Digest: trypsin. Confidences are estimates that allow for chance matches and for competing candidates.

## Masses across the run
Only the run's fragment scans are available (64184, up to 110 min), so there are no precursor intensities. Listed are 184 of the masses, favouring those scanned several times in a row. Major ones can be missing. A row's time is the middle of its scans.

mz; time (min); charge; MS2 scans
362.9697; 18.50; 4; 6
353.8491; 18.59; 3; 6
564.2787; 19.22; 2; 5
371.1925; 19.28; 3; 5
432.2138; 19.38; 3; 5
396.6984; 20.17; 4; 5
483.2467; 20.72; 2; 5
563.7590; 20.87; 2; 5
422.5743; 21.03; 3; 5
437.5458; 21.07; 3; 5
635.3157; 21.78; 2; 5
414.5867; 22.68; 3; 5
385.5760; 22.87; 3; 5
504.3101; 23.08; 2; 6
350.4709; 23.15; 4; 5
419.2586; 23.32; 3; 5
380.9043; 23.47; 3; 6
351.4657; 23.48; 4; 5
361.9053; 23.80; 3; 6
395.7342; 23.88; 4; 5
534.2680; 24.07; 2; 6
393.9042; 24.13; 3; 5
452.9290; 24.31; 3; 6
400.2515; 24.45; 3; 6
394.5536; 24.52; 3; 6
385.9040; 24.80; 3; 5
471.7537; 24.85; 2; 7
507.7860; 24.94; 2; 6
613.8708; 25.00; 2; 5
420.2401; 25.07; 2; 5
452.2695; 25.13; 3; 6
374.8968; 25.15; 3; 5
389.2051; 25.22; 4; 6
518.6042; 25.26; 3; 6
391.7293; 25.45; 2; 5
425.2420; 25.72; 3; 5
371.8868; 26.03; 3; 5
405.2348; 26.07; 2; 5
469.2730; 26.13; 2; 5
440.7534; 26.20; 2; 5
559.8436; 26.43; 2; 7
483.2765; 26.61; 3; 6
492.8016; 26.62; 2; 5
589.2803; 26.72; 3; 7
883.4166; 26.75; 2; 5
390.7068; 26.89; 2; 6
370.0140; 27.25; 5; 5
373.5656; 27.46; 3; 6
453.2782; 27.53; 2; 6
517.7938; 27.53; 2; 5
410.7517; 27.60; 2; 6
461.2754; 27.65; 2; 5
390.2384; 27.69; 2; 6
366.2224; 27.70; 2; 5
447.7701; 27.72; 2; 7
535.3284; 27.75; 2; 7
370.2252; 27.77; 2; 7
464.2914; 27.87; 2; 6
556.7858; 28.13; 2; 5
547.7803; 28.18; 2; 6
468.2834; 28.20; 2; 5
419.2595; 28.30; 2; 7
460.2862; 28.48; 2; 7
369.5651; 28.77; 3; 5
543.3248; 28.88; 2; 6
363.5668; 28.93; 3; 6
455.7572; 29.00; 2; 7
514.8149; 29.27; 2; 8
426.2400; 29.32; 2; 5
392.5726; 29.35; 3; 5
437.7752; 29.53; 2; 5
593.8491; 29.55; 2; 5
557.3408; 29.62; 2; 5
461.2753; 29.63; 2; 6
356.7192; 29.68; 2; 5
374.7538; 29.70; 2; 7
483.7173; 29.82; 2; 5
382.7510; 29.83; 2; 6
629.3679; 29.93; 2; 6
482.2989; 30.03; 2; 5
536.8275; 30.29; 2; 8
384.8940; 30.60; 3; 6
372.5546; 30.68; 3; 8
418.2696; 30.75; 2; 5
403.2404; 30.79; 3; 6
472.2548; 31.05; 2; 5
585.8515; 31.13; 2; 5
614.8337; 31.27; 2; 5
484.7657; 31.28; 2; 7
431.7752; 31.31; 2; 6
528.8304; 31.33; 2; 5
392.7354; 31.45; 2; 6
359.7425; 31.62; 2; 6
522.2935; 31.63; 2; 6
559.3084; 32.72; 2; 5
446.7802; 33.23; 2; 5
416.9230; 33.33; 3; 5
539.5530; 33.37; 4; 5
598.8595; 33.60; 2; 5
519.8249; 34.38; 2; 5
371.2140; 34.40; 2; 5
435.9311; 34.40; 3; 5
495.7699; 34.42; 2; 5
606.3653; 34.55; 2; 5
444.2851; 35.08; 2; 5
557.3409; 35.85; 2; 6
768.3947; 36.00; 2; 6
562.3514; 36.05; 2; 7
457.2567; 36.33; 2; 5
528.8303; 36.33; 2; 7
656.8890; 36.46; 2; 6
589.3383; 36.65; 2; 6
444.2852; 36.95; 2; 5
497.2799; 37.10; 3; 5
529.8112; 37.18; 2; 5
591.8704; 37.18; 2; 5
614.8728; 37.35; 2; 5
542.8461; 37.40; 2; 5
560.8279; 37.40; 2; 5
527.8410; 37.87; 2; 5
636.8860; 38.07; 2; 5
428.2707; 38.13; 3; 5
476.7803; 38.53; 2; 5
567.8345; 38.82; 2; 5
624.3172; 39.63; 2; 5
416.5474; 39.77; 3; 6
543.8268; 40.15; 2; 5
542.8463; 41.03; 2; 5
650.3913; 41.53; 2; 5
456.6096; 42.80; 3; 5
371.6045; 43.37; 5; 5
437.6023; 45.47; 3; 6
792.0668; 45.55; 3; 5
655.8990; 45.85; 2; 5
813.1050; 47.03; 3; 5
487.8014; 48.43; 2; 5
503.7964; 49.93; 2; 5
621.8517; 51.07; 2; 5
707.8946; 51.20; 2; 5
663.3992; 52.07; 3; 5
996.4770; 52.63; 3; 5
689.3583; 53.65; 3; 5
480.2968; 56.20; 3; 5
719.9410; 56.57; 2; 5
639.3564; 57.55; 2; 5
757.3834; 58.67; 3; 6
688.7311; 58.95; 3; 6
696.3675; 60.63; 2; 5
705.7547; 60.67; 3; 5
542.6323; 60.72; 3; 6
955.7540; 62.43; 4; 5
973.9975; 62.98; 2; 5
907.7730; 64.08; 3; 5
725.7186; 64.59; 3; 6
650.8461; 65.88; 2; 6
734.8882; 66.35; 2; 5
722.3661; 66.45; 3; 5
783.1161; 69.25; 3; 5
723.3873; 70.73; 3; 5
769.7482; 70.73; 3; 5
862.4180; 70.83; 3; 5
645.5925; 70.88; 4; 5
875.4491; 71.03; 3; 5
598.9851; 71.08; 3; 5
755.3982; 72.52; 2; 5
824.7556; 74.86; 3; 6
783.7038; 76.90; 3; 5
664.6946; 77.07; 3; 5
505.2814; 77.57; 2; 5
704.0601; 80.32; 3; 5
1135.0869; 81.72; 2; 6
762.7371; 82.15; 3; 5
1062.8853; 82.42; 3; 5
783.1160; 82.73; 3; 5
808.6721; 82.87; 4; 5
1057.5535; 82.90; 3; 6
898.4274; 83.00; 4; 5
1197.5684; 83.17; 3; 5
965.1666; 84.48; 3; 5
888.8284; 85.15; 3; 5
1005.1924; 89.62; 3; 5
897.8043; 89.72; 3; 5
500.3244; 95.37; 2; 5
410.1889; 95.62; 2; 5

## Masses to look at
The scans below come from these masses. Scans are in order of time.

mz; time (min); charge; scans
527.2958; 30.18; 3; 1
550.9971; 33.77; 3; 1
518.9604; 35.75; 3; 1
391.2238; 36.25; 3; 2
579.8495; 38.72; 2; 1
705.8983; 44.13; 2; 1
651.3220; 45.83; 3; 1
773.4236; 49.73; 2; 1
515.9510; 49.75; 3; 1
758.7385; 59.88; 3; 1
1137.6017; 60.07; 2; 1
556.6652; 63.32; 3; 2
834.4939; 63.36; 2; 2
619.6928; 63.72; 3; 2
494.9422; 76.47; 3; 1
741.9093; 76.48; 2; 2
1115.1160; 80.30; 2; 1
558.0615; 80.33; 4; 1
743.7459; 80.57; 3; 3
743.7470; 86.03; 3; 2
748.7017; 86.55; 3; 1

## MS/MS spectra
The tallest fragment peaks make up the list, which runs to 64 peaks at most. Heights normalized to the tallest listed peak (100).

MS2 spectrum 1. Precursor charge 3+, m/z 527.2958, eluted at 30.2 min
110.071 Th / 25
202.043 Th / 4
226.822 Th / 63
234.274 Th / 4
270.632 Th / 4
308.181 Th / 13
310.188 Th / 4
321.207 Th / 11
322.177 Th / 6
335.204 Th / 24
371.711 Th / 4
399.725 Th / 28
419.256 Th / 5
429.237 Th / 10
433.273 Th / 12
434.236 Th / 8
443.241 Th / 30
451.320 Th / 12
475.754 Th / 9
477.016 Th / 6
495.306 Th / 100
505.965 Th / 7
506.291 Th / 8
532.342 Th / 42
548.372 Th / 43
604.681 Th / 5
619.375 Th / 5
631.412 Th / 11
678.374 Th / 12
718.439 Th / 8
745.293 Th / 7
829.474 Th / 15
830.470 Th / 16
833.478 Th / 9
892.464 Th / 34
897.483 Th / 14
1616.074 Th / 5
Peak assignments:
451.320: y1 +K[TMTpro]
548.372: y2 +P
433.273: b1 +[TMTpro]-Q
532.342: b2 +V
335.204: b3^2+ +H
399.725: b4^2+ +E
443.241: b5^2+ +S
631.412: y3-CH4SO
718.439: y4-CH4SO
434.236: b5-H2O^2+
505.965: precursor-CH4SO^3+
110.071: Imm-H
Plausible peptides:
1. [TMTpro]-QVHESM[Oxidation]PK[TMTpro], probability 99%

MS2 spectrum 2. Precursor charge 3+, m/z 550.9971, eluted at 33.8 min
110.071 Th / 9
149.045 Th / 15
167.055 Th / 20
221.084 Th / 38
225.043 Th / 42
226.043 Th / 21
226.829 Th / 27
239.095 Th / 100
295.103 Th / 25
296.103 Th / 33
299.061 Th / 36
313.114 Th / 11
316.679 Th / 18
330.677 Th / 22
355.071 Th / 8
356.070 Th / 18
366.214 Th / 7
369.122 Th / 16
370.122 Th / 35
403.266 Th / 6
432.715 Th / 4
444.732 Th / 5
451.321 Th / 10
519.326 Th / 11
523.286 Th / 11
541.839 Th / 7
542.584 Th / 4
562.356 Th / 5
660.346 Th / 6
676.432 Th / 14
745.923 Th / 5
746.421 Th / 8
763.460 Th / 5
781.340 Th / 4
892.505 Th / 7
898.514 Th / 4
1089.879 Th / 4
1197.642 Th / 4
Peak assignments: no assignments
Plausible peptides: no confident match

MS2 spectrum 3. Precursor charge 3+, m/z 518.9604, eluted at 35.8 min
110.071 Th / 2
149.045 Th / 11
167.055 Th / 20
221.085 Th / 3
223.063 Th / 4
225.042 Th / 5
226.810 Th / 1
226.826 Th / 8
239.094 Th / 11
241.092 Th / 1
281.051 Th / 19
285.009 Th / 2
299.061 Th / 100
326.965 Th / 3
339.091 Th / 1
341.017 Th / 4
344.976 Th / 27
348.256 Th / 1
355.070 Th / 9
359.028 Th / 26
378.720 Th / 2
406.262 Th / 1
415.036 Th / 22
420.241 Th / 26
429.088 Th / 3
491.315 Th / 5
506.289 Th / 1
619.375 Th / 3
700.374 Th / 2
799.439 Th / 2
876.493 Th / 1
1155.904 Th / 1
Peak assignments:
700.374: y6
799.439: y7 +V
506.289: b3 +[TMTpro]-GSG
619.375: b4 +I
378.720: b5^2+ +H
110.071: Imm-H
Plausible peptides:
1. [TMTpro]-GSGIHVVSNQPR, probability 90%

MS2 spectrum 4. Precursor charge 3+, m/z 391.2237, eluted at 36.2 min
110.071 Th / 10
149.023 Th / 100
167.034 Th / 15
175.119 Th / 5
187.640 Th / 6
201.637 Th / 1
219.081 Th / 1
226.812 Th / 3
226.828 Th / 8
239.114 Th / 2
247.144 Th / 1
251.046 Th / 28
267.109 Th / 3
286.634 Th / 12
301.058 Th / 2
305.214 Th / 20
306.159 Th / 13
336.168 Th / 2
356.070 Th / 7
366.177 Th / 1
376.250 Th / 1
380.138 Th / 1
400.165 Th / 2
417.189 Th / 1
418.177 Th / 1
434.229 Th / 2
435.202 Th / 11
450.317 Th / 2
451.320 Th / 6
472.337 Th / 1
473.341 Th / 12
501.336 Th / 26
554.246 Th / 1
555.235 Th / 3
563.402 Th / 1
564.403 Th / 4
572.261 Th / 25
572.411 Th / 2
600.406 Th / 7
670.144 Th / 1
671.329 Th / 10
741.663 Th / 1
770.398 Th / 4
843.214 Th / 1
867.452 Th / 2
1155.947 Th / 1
Peak assignments:
175.119: y1 +R
306.159: y2 +M
435.202: y3 +E
572.261: y4 +H
286.634: y4^2+
671.329: y5 +V
336.168: y5^2+
770.398: y6 +V
501.336: b2 +[TMTpro]-PV
600.406: b3 +V
417.189: y3-H2O
418.177: y3-NH3
554.246: y4-H2O
555.235: y4-NH3
473.341: a2
572.411: a3
366.177: int. VHE
110.071: Imm-H
305.214: tag ion
Plausible peptides:
1. [TMTpro]-PVVHEMR, probability 99%

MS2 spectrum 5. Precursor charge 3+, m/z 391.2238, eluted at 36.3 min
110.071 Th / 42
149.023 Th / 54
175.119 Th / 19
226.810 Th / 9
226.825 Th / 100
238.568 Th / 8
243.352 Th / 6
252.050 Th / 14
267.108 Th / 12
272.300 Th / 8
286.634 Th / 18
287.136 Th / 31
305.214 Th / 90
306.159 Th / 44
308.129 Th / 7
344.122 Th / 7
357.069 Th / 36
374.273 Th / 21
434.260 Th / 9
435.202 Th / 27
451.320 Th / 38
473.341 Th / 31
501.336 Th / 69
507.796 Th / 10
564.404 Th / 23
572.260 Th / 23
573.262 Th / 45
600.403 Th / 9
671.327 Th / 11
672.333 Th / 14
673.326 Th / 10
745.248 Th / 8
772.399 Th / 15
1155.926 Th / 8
Same precursor as scan 4 and at about the same time. Shared peaks include that scan's b2, b3, y1, y2, y3, y4, y4^2+ and y5.
Peak assignments:
175.119: y1 +R
306.159: y2 +M
435.202: y3 +E
572.260: y4 +H
286.634: y4^2+
671.327: y5 +V
501.336: b2 +[TMTpro]-PV
600.403: b3 +V
374.273: a1
473.341: a2
110.071: Imm-H
305.214: tag ion
Plausible peptides:
1. [TMTpro]-PVVHEMR, probability 99%

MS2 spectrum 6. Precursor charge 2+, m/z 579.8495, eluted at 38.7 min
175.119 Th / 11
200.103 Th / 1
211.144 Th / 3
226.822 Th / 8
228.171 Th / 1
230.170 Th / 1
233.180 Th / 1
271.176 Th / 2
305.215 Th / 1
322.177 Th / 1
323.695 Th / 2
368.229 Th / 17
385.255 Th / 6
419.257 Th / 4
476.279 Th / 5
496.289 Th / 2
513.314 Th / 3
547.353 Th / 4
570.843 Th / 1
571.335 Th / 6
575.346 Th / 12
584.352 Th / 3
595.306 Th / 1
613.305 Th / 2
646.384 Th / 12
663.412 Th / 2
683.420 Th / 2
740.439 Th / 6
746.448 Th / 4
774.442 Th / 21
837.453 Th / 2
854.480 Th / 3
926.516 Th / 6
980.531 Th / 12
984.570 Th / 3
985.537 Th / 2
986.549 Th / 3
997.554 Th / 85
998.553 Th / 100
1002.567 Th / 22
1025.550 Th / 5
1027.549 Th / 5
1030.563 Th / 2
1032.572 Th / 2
Peak assignments:
175.119: y1 +R
385.255: y3 +PL
513.314: y4 +Q
584.352: y5 +A
683.420: y6 +V
740.439: y7 +G
419.257: b1 +[TMTpro]-N
476.279: b2 +G
575.346: b3 +V
646.384: b4 +A
774.442: b5 +Q
984.570: b7 +PL
271.176: y2-NH3
368.229: y3-NH3
496.289: y4-NH3
547.353: a3
746.448: a5
570.843: precursor-H2O^2+
571.335: precursor-NH3^2+
305.215: tag ion
Plausible peptides:
1. [TMTpro]-NGVAQPLR, probability 99%

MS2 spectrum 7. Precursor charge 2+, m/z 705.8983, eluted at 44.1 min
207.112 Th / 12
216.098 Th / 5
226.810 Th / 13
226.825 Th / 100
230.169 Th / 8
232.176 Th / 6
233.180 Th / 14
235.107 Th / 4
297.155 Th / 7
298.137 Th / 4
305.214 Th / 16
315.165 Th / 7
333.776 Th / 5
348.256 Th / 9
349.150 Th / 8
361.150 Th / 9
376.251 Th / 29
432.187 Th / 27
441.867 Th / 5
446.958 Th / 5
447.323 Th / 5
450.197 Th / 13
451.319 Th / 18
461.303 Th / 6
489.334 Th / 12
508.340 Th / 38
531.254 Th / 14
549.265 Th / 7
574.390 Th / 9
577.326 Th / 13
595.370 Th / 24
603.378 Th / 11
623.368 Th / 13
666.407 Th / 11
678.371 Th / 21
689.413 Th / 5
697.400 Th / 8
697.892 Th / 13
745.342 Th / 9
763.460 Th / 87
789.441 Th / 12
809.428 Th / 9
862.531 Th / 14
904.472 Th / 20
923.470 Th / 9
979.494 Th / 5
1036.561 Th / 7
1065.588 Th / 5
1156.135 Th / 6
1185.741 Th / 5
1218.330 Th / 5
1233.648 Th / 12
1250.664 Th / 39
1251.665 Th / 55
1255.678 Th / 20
Peak assignments:
451.319: y1 +K[TMTpro]
508.340: y2 +G
595.370: y3 +S
666.407: y4 +A
763.460: y5 +P
862.531: y6 +V
235.107: b2 +AY
349.150: b3 +N
450.197: b4 +T
549.265: b5 +V
432.187: b4-H2O
531.254: b5-H2O
207.112: a2
216.098: int. ASG
297.155: int. NTV-H2O
315.165: int. NTV
305.214: tag ion
Plausible peptides:
1. AYNTVVPASGK[TMTpro], probability 99%

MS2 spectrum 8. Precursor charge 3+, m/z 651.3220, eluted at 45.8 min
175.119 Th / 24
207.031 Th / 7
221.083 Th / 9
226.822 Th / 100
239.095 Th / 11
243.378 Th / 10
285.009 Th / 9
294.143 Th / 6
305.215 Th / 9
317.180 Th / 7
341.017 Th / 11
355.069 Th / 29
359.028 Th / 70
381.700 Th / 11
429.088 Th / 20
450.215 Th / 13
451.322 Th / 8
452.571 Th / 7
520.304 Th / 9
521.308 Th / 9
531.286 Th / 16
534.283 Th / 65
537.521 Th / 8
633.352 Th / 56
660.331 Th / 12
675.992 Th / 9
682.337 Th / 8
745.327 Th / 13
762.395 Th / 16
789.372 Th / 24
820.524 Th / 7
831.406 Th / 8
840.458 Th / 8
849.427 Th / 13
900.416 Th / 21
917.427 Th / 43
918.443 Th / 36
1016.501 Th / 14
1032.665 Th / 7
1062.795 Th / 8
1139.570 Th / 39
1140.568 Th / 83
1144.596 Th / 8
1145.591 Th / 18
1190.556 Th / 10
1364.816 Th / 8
Peak assignments:
175.119: y1 +R
531.286: y4 +NLE
660.331: y5 +E
789.372: y6 +E
917.427: y7 +Q
1016.501: y8 +V
1190.556: y10 +SS
534.283: b2 +[TMTpro]-ND
633.352: b3 +V
762.395: b4 +E
849.427: b5 +S
450.215: y7-H2O^2+
831.406: b5-H2O
918.443: b6-H2O
305.215: tag ion
Plausible peptides:
1. [TMTpro]-NDVESSVQEENLER, probability 99%

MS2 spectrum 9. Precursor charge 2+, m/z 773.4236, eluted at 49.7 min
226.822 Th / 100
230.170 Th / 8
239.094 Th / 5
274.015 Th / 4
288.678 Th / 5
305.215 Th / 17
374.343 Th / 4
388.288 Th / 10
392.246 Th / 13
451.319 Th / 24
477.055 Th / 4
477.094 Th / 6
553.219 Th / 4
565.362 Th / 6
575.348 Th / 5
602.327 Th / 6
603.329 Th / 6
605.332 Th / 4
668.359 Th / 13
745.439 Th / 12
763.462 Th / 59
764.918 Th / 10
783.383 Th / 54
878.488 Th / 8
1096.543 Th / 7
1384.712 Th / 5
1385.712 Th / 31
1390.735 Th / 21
Peak assignments:
451.319: y1 +K[TMTpro]
565.362: y2 +N
763.462: y4 +PT
878.488: y5 +D
392.246: b1 +[TMTpro]-S
668.359: b3 +FE
783.383: b4 +D
305.215: tag ion
Plausible peptides:
1. [TMTpro]-SFEDPTNK[TMTpro], probability 99%

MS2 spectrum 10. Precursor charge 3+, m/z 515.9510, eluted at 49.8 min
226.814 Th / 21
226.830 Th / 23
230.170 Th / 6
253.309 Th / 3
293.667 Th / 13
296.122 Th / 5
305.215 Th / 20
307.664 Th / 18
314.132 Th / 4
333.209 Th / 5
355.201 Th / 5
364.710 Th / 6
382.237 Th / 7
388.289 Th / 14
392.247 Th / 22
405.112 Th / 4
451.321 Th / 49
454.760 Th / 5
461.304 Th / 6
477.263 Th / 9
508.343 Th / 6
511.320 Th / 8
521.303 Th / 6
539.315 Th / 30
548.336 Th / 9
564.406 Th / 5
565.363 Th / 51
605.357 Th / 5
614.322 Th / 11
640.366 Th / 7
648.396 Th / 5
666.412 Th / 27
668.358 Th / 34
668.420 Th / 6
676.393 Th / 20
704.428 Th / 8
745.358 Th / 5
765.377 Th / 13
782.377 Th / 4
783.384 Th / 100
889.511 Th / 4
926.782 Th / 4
The same neutral mass as scan 9, at another charge and at about the same time. The peaks in common include scan 9's b1, b3, b4, y1 and y2.
Peak assignments:
451.321: y1 +K[TMTpro]
565.363: y2 +N
666.412: y3 +T
382.237: y4^2+ +P
392.247: b1 +[TMTpro]-S
539.315: b2 +F
668.358: b3 +E
783.384: b4 +D
548.336: y2-NH3
648.396: y3-H2O
521.303: b2-H2O
765.377: b4-H2O
511.320: a2
640.366: a3
296.122: int. DPT-H2O
314.132: int. DPT
305.215: tag ion
Plausible peptides:
1. [TMTpro]-SFEDPTNK[TMTpro], probability 99%

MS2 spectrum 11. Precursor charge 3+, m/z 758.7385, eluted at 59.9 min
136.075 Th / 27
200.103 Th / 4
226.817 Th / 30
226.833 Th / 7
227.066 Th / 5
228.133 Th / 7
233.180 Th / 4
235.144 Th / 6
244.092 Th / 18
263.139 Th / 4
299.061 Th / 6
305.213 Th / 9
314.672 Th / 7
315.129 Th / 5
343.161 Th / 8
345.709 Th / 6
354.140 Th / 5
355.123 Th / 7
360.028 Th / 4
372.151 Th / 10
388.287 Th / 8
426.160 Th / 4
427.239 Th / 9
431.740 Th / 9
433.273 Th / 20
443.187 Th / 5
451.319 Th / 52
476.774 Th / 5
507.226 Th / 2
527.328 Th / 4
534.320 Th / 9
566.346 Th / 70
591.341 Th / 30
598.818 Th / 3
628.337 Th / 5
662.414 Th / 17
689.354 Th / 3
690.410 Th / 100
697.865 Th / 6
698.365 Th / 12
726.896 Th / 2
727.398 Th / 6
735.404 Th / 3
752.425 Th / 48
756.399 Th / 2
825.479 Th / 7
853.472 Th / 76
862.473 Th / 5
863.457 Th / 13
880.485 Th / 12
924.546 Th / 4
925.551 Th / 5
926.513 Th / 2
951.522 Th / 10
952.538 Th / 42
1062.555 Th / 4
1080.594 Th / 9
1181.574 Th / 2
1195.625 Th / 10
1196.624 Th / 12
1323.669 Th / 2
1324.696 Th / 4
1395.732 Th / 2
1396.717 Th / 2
Peak assignments:
451.319: y1 +K[TMTpro]
566.346: y2 +D
752.425: y3 +W
880.485: y4 +Q
951.522: y5 +A
433.273: b1 +[TMTpro]-Q
534.320: b2 +T
591.341: b3 +G
690.410: b4 +V
853.472: b5 +Y
952.538: b6 +V
1080.594: b7 +Q
1195.625: b8 +D
735.404: y3-NH3
862.473: y4-H2O
863.457: y4-NH3
431.740: y4-H2O^2+
1062.555: y6-NH3
662.414: a4
825.479: a5
924.546: a6
200.103: int. QA
228.133: int. VQ
235.144: int. VY-CO
244.092: int. QD
263.139: int. VY
315.129: int. DQA
343.161: int. VQD
372.151: int. QDQ
443.187: int. QDQA
136.075: Imm-Y
305.213: tag ion
925.551: a6 isotope
1196.624: b8 isotope
Plausible peptides:
1. [TMTpro]-QTGVYVQDQAQWDK[TMTpro], probability 99%

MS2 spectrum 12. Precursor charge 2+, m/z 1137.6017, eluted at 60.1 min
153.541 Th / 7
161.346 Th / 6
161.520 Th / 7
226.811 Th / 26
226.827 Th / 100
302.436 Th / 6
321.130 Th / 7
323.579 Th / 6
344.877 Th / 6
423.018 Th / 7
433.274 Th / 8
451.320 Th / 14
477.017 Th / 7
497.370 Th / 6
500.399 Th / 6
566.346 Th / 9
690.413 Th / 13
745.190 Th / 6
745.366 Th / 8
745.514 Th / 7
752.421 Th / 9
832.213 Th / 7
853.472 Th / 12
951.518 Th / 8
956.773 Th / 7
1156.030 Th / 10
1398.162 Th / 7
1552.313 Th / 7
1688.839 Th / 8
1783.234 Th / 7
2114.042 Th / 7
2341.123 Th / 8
The same neutral mass as scan 11, in a different charge state and at about the same time. Shared peaks include that scan's b1, b4, b5, y1, y2, y3 and y5.
Peak assignments:
451.320: y1 +K[TMTpro]
566.346: y2 +D
752.421: y3 +W
951.518: y5 +AQ
433.274: b1 +[TMTpro]-Q
690.413: b4 +TGV
853.472: b5 +Y
Plausible peptides:
1. [TMTpro]-QTGVYVQDQAQWDK[TMTpro], probability 99%

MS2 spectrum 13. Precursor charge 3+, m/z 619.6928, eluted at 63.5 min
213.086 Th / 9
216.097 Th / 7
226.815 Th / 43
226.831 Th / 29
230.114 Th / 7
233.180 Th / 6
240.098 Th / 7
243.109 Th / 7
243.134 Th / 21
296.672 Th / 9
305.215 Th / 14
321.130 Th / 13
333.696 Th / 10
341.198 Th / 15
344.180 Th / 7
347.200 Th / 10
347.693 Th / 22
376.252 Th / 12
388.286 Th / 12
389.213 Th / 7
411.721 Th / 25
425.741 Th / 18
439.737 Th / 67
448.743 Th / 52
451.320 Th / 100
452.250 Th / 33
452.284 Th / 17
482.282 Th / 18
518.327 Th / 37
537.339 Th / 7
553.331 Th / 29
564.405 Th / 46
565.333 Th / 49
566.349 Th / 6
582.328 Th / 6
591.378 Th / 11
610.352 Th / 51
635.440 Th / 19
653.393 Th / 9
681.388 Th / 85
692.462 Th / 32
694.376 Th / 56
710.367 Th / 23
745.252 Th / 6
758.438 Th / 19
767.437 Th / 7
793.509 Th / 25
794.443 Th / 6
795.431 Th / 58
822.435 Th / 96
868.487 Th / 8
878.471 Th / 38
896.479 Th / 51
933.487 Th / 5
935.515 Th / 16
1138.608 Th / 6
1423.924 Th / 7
Peak assignments:
451.320: y1 +K[TMTpro]
564.405: y2 +I
635.440: y3 +A
692.462: y4 +G
793.509: y5 +T
518.327: y7^2+ +IE
452.250: b1 +[TMTpro]-M[Oxidation]
565.333: b2 +I
694.376: b3 +E
822.435: b4 +Q
935.515: b5 +I
758.438: b4-CH4SO
537.339: a2
794.443: a4
230.114: int. TGA
344.180: int. IET
305.215: tag ion
Plausible peptides:
1. [TMTpro]-M[Oxidation]IEQIETGAIK[TMTpro], probability 99%

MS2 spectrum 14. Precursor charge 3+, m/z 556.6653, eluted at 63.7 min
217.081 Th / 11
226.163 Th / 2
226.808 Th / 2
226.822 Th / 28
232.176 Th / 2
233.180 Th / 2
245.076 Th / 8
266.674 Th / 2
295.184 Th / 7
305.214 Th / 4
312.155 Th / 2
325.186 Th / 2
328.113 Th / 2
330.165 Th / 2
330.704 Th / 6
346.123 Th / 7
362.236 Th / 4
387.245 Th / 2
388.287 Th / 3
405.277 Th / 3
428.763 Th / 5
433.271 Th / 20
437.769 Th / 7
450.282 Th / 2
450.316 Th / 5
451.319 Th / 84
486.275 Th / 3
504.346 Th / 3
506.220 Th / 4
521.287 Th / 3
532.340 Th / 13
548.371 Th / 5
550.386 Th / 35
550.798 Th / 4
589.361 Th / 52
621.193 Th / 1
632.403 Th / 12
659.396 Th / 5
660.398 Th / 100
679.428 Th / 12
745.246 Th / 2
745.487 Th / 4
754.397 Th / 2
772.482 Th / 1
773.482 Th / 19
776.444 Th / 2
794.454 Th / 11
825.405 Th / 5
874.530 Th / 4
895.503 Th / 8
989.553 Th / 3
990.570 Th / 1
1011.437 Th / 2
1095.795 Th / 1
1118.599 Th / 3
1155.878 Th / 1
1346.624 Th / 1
Peak assignments:
451.319: y1 +K[TMTpro]
226.163: y1^2+
550.386: y2 +V
679.428: y3 +E
794.454: y4 +D
895.503: y5 +T
362.236: b1 +[TMTpro]-G
433.271: b2 +A
532.340: b3 +V
589.361: b4 +G
660.398: b5 +A
773.482: b6 +L
874.530: b7 +T
989.553: b8 +D
1118.599: b9 +E
776.444: y4-H2O
990.570: y6-H2O
405.277: a2
504.346: a3
632.403: a5
745.487: a6
217.081: int. TD
245.076: int. DE
312.155: int. LTD-H2O
328.113: int. TDE-H2O
330.165: int. LTD
346.123: int. TDE
305.214: tag ion
Plausible peptides:
1. [TMTpro]-GAVGALTDEVK[TMTpro], probability 99%

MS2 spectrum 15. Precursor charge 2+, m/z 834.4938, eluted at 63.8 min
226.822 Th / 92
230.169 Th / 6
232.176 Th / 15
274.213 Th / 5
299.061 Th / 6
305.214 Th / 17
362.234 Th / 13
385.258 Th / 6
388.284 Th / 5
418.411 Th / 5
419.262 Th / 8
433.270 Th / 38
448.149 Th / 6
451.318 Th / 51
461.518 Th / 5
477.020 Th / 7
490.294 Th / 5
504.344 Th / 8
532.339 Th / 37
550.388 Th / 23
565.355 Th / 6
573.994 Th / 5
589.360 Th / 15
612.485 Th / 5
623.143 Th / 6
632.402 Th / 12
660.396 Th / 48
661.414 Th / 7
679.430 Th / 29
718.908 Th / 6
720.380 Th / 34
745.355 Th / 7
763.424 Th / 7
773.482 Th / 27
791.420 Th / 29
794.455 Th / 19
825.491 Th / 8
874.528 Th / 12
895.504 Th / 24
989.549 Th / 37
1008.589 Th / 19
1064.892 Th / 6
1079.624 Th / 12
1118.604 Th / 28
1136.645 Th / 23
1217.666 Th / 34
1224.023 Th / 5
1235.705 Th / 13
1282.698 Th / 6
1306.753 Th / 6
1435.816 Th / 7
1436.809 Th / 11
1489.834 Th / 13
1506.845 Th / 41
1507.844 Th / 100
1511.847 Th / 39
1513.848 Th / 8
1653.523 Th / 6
Same neutral mass as scan 14, in a different charge state and at about the same time. The peaks in common include that scan's b7, b8, b9, y1, y2, y3, y4 and y5.
Peak assignments:
451.318: y1 +K[TMTpro]
550.388: y2 +V
679.430: y3 +E
794.455: y4 +D
895.504: y5 +T
1008.589: y6 +L
1079.624: y7 +A
1136.645: y8 +G
1235.705: y9 +V
1306.753: y10 +A
362.234: b1 +[TMTpro]-G
433.270: b2 +A
532.339: b3 +V
589.360: b4 +G
660.396: b5 +A
773.482: b6 +L
874.528: b7 +T
989.549: b8 +D
1118.604: b9 +E
1217.666: b10 +V
661.414: y3-H2O
504.344: a3
632.402: a5
825.491: precursor-H2O^2+
305.214: tag ion
Plausible peptides:
1. [TMTpro]-GAVGALTDEVK[TMTpro], probability 99%

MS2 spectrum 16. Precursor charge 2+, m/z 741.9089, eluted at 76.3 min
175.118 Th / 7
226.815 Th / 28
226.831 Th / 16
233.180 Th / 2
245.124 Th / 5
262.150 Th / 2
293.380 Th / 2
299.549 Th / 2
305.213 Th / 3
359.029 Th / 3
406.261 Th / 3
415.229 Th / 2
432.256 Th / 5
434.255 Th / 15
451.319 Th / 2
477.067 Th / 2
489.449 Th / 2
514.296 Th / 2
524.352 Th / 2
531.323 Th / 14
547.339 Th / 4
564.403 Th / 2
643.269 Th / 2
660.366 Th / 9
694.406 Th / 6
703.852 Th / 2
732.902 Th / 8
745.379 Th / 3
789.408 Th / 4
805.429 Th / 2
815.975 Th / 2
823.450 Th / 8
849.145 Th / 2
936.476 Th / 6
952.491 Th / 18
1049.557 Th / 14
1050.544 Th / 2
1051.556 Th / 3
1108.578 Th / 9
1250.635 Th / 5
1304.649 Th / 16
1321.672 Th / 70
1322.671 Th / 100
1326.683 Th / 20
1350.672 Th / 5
Peak assignments:
175.118: y1 +R
262.150: y2 +S
432.256: y4 +GL
531.323: y5 +V
660.366: y6 +E
789.408: y7 +E
936.476: y8 +F
1049.557: y9 +L
434.255: b1 +[TMTpro]-E
547.339: b2 +L
694.406: b3 +F
823.450: b4 +E
952.491: b5 +E
1051.556: b6 +V
1108.578: b7 +G
245.124: y2-NH3
415.229: y4-NH3
514.296: y5-NH3
406.261: a1
732.902: precursor-H2O^2+
305.213: tag ion
Plausible peptides:
1. [TMTpro]-ELFEEVGLSR, probability 99%

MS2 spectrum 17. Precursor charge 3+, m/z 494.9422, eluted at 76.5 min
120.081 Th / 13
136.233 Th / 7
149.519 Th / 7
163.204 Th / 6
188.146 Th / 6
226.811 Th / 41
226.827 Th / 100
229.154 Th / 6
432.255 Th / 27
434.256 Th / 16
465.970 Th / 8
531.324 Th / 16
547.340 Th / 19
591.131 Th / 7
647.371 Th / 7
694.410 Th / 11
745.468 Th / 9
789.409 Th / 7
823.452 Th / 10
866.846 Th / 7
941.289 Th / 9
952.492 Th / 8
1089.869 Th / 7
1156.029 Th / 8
The same neutral mass as scan 16, in a different charge state and at about the same time. Shared peaks include that scan's b1, b2, b3, b4, b5, y4, y5 and y7.
Peak assignments:
432.255: y4
531.324: y5 +V
789.409: y7 +EE
434.256: b1 +[TMTpro]-E
547.340: b2 +L
694.410: b3 +F
823.452: b4 +E
952.492: b5 +E
120.081: Imm-F
Plausible peptides:
1. [TMTpro]-ELFEEVGLSR, probability 99%

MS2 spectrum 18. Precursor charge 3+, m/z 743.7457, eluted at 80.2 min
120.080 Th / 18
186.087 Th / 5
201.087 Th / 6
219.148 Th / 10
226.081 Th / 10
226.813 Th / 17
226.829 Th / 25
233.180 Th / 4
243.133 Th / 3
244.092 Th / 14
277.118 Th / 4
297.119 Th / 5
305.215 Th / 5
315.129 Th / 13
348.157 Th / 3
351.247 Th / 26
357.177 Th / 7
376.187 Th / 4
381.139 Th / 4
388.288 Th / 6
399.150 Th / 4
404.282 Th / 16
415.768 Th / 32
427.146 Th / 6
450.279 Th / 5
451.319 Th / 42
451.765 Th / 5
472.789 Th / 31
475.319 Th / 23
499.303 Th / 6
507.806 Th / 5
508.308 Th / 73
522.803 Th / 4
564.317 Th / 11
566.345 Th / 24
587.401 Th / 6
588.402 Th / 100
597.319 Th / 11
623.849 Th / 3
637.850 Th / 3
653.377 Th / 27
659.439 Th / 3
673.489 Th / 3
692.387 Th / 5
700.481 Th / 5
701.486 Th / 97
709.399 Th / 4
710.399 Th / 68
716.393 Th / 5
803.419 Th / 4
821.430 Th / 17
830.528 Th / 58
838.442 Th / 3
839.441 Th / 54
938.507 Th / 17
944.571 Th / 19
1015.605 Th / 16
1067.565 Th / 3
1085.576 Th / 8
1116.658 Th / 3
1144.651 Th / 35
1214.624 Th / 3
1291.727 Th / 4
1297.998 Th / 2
Peak assignments:
451.319: y1 +K[TMTpro]
566.345: y2 +D
653.377: y3 +S
710.399: y4 +G
839.441: y5 +E
938.507: y6 +V
1085.576: y7 +F
1214.624: y8 +E
404.282: b1 +[TMTpro]-V
475.319: b2 +A
588.402: b3 +L
701.486: b4 +I
830.528: b5 +E
944.571: b6 +N
1015.605: b7 +A
1144.651: b8 +E
1291.727: b9 +F
692.387: y4-H2O
1067.565: y7-H2O
673.489: a4
1116.658: a8
186.087: int. NA
201.087: int. AE
226.081: int. EN-H2O
243.133: int. IE
244.092: int. EN
277.118: int. EF
297.119: int. ENA-H2O
315.129: int. ENA
348.157: int. AEF
357.177: int. IEN
376.187: int. EFV
120.080: Imm-F
305.215: tag ion
Plausible peptides:
1. [TMTpro]-VALIENAEFVEGSDK[TMTpro], probability 99%

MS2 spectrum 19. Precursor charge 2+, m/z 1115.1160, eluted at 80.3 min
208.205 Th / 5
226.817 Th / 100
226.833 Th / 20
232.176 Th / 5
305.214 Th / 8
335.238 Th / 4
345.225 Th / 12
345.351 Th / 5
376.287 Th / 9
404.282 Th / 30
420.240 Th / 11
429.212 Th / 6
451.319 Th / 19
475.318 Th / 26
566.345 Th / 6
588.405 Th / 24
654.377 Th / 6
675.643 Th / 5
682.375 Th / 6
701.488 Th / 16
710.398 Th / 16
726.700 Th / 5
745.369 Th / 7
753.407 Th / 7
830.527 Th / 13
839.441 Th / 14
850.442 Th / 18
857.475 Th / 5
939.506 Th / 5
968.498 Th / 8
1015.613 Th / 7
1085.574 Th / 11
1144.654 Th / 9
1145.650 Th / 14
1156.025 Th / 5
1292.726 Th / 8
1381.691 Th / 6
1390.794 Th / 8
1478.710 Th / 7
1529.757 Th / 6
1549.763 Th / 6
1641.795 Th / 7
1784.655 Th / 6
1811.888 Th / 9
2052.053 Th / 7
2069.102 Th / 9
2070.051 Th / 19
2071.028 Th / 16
The same neutral mass as scan 18, in a different charge state and at about the same time. Shared peaks include that scan's b5, b7, b8, y1, y2, y4, y5 and y7.
Peak assignments:
451.319: y1 +K[TMTpro]
566.345: y2 +D
710.398: y4 +GS
839.441: y5 +E
1085.574: y7 +FV
404.282: b1 +[TMTpro]-V
475.318: b2 +A
588.405: b3 +L
701.488: b4 +I
830.527: b5 +E
1015.613: b7 +NA
1144.654: b8 +E
1390.794: b10 +FV
1381.691: y10-H2O
376.287: a1
305.214: tag ion
Plausible peptides:
1. [TMTpro]-VALIENAEFVEGSDK[TMTpro], probability 99%
Probably mixed in: [TMTpro]-DYVASQGGLADYINDIGR (2+), giving y3 345.225, b3 682.375, b4 753.407, y7 850.442, b6 968.498, y14 1478.710, y15 1549.763, y17 1811.888

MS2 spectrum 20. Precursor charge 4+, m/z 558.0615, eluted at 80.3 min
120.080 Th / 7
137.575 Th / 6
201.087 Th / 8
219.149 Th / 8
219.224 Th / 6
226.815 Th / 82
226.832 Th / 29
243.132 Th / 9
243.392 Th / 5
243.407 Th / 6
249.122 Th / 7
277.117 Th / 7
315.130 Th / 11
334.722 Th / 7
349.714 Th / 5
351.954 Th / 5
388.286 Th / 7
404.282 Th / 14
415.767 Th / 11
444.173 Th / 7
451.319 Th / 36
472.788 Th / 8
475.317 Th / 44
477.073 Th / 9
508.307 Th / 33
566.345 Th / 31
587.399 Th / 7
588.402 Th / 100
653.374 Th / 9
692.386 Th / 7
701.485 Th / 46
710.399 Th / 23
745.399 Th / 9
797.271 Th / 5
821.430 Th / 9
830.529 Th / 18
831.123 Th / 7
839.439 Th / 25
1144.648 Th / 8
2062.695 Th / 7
Same neutral mass as scan 19, in a different charge state and at about the same time. The peaks in common include scan 19's b3, b4, b5, b8, y1, y2, y4 and y5.
Peak assignments:
451.319: y1 +K[TMTpro]
566.345: y2 +D
653.374: y3 +S
710.399: y4 +G
839.439: y5 +E
404.282: b1 +[TMTpro]-V
475.317: b2 +A
588.402: b3 +L
701.485: b4 +I
830.529: b5 +E
1144.648: b8 +NAE
692.386: y4-H2O
201.087: int. AE
243.132: int. IE
249.122: int. EF-CO
277.117: int. EF
315.130: int. ENA
444.173: int. ENAE
120.080: Imm-F
Plausible peptides:
1. [TMTpro]-VALIENAEFVEGSDK[TMTpro], probability 99%

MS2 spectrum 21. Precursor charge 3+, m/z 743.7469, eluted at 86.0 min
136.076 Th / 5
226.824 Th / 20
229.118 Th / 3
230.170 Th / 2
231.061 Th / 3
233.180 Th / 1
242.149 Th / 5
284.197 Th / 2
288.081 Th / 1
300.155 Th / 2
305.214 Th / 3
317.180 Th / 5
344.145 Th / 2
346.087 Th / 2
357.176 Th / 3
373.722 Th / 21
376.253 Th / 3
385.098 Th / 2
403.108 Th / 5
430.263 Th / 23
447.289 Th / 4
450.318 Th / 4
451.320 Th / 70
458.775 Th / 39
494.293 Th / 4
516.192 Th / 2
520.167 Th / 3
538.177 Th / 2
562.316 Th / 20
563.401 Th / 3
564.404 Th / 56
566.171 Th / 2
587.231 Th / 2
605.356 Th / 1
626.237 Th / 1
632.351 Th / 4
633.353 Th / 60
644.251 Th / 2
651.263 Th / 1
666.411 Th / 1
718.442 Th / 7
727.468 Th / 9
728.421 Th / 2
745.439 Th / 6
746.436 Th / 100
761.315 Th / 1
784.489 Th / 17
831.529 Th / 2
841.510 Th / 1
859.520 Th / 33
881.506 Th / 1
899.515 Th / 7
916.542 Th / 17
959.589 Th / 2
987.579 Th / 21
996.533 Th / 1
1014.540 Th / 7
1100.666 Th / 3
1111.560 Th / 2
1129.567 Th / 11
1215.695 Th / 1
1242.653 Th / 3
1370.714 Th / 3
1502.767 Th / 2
Peak assignments:
451.320: y1 +K[TMTpro]
564.404: y2 +I
727.468: y3 +Y
784.489: y4 +G
899.515: y5 +D
1014.540: y6 +D
1129.567: y7 +D
1242.653: y8 +I
1370.714: y10 +GA
376.253: b1 +[TMTpro]-A
447.289: b2 +A
562.316: b3 +D
633.353: b4 +A
746.436: b5 +L
859.520: b6 +I
916.542: b7 +G
987.579: b8 +A
1100.666: b9 +I
1215.695: b10 +D
1502.767: b13 +DDG
881.506: y5-H2O
996.533: y6-H2O
1111.560: y7-H2O
728.421: b5-H2O
841.510: b6-H2O
605.356: a4
718.442: a5
831.529: a6
959.589: a8
229.118: int. ID
231.061: int. DD
242.149: int. IGA
284.197: int. LIG
288.081: int. DDG
300.155: int. DAL
344.145: int. IDD
346.087: int. DDD
357.176: int. GAID
403.108: int. DDDG
136.076: Imm-Y
305.214: tag ion
Plausible peptides:
1. [TMTpro]-AADALIGAIDDDGYIK[TMTpro], probability 99%

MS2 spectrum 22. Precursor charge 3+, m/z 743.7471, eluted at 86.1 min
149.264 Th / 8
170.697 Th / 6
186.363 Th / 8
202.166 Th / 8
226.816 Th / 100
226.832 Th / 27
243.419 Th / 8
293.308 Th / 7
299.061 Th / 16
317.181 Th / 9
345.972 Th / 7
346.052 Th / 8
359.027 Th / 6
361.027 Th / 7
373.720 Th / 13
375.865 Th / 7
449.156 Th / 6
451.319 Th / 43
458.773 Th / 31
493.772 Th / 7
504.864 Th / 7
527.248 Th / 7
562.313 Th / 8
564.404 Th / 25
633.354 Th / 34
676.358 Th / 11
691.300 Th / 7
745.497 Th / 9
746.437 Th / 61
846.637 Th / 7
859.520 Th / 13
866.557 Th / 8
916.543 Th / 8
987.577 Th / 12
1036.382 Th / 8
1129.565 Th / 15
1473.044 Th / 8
Same precursor as scan 21 and at about the same time. The peaks in common include that scan's b4, b5, b6, b7, b8, y1, y2 and y7.
Peak assignments:
451.319: y1 +K[TMTpro]
564.404: y2 +I
1129.565: y7
562.313: b3 +[TMTpro]-AAD
633.354: b4 +A
746.437: b5 +L
859.520: b6 +I
916.543: b7 +G
987.577: b8 +A
Plausible peptides:
1. [TMTpro]-AADALIGAIDDDGYIK[TMTpro], probability 99%

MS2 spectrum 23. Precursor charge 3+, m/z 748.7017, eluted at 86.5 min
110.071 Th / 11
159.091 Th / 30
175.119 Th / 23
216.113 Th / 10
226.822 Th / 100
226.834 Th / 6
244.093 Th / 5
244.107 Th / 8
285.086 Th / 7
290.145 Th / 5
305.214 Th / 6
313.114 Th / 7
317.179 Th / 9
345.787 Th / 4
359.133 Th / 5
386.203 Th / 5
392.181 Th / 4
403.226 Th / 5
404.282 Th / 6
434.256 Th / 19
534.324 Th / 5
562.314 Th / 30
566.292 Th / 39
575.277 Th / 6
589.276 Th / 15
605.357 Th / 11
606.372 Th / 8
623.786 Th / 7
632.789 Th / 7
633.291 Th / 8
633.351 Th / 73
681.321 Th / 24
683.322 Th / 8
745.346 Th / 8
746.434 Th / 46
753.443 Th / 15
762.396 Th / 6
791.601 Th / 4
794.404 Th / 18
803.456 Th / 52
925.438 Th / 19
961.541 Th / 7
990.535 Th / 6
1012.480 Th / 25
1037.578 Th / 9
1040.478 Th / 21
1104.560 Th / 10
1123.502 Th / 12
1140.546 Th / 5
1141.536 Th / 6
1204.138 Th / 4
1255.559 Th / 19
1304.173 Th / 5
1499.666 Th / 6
Peak assignments:
175.119: y1 +R
290.145: y2 +D
403.226: y3 +L
566.292: y4 +Y
681.321: y5 +D
794.404: y6 +L
925.438: y7 +M
1012.480: y8 +S
1255.559: y10 +DQ
434.256: b1 +[TMTpro]-E
562.314: b2 +Q
633.351: b3 +A
746.434: b4 +L
803.456: b5 +G
1104.560: b7 +WD
386.203: y3-NH3
1123.502: y9-NH3
534.324: a2
605.357: a3
216.113: int. GW-CO
244.093: int. DQ
244.107: int. GW
359.133: int. GWD
392.181: int. LDY
159.091: Imm-W
305.214: tag ion
Plausible peptides:
1. [TMTpro]-EQALGWDQSMLDYLDR, probability 99%

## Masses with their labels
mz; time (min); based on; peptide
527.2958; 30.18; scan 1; [TMTpro]-QVHESM[Oxidation]PK[TMTpro]
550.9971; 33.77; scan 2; no label
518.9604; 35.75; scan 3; [TMTpro]-GSGIHVVSNQPR
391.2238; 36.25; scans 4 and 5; [TMTpro]-PVVHEMR
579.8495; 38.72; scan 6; [TMTpro]-NGVAQPLR
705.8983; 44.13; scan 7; AYNTVVPASGK[TMTpro]
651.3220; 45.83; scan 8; [TMTpro]-NDVESSVQEENLER
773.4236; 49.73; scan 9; [TMTpro]-SFEDPTNK[TMTpro]
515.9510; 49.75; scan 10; [TMTpro]-SFEDPTNK[TMTpro]
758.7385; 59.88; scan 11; [TMTpro]-QTGVYVQDQAQWDK[TMTpro]
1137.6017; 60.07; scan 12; [TMTpro]-QTGVYVQDQAQWDK[TMTpro]
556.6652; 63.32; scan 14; [TMTpro]-GAVGALTDEVK[TMTpro]
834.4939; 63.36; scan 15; [TMTpro]-GAVGALTDEVK[TMTpro]
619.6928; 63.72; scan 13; [TMTpro]-M[Oxidation]IEQIETGAIK[TMTpro]
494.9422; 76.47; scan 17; [TMTpro]-ELFEEVGLSR
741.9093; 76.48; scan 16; [TMTpro]-ELFEEVGLSR
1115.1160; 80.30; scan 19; [TMTpro]-VALIENAEFVEGSDK[TMTpro]
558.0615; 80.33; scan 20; [TMTpro]-VALIENAEFVEGSDK[TMTpro]
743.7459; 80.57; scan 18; [TMTpro]-VALIENAEFVEGSDK[TMTpro]
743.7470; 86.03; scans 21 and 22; [TMTpro]-AADALIGAIDDDGYIK[TMTpro]
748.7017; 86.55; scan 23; [TMTpro]-EQALGWDQSMLDYLDR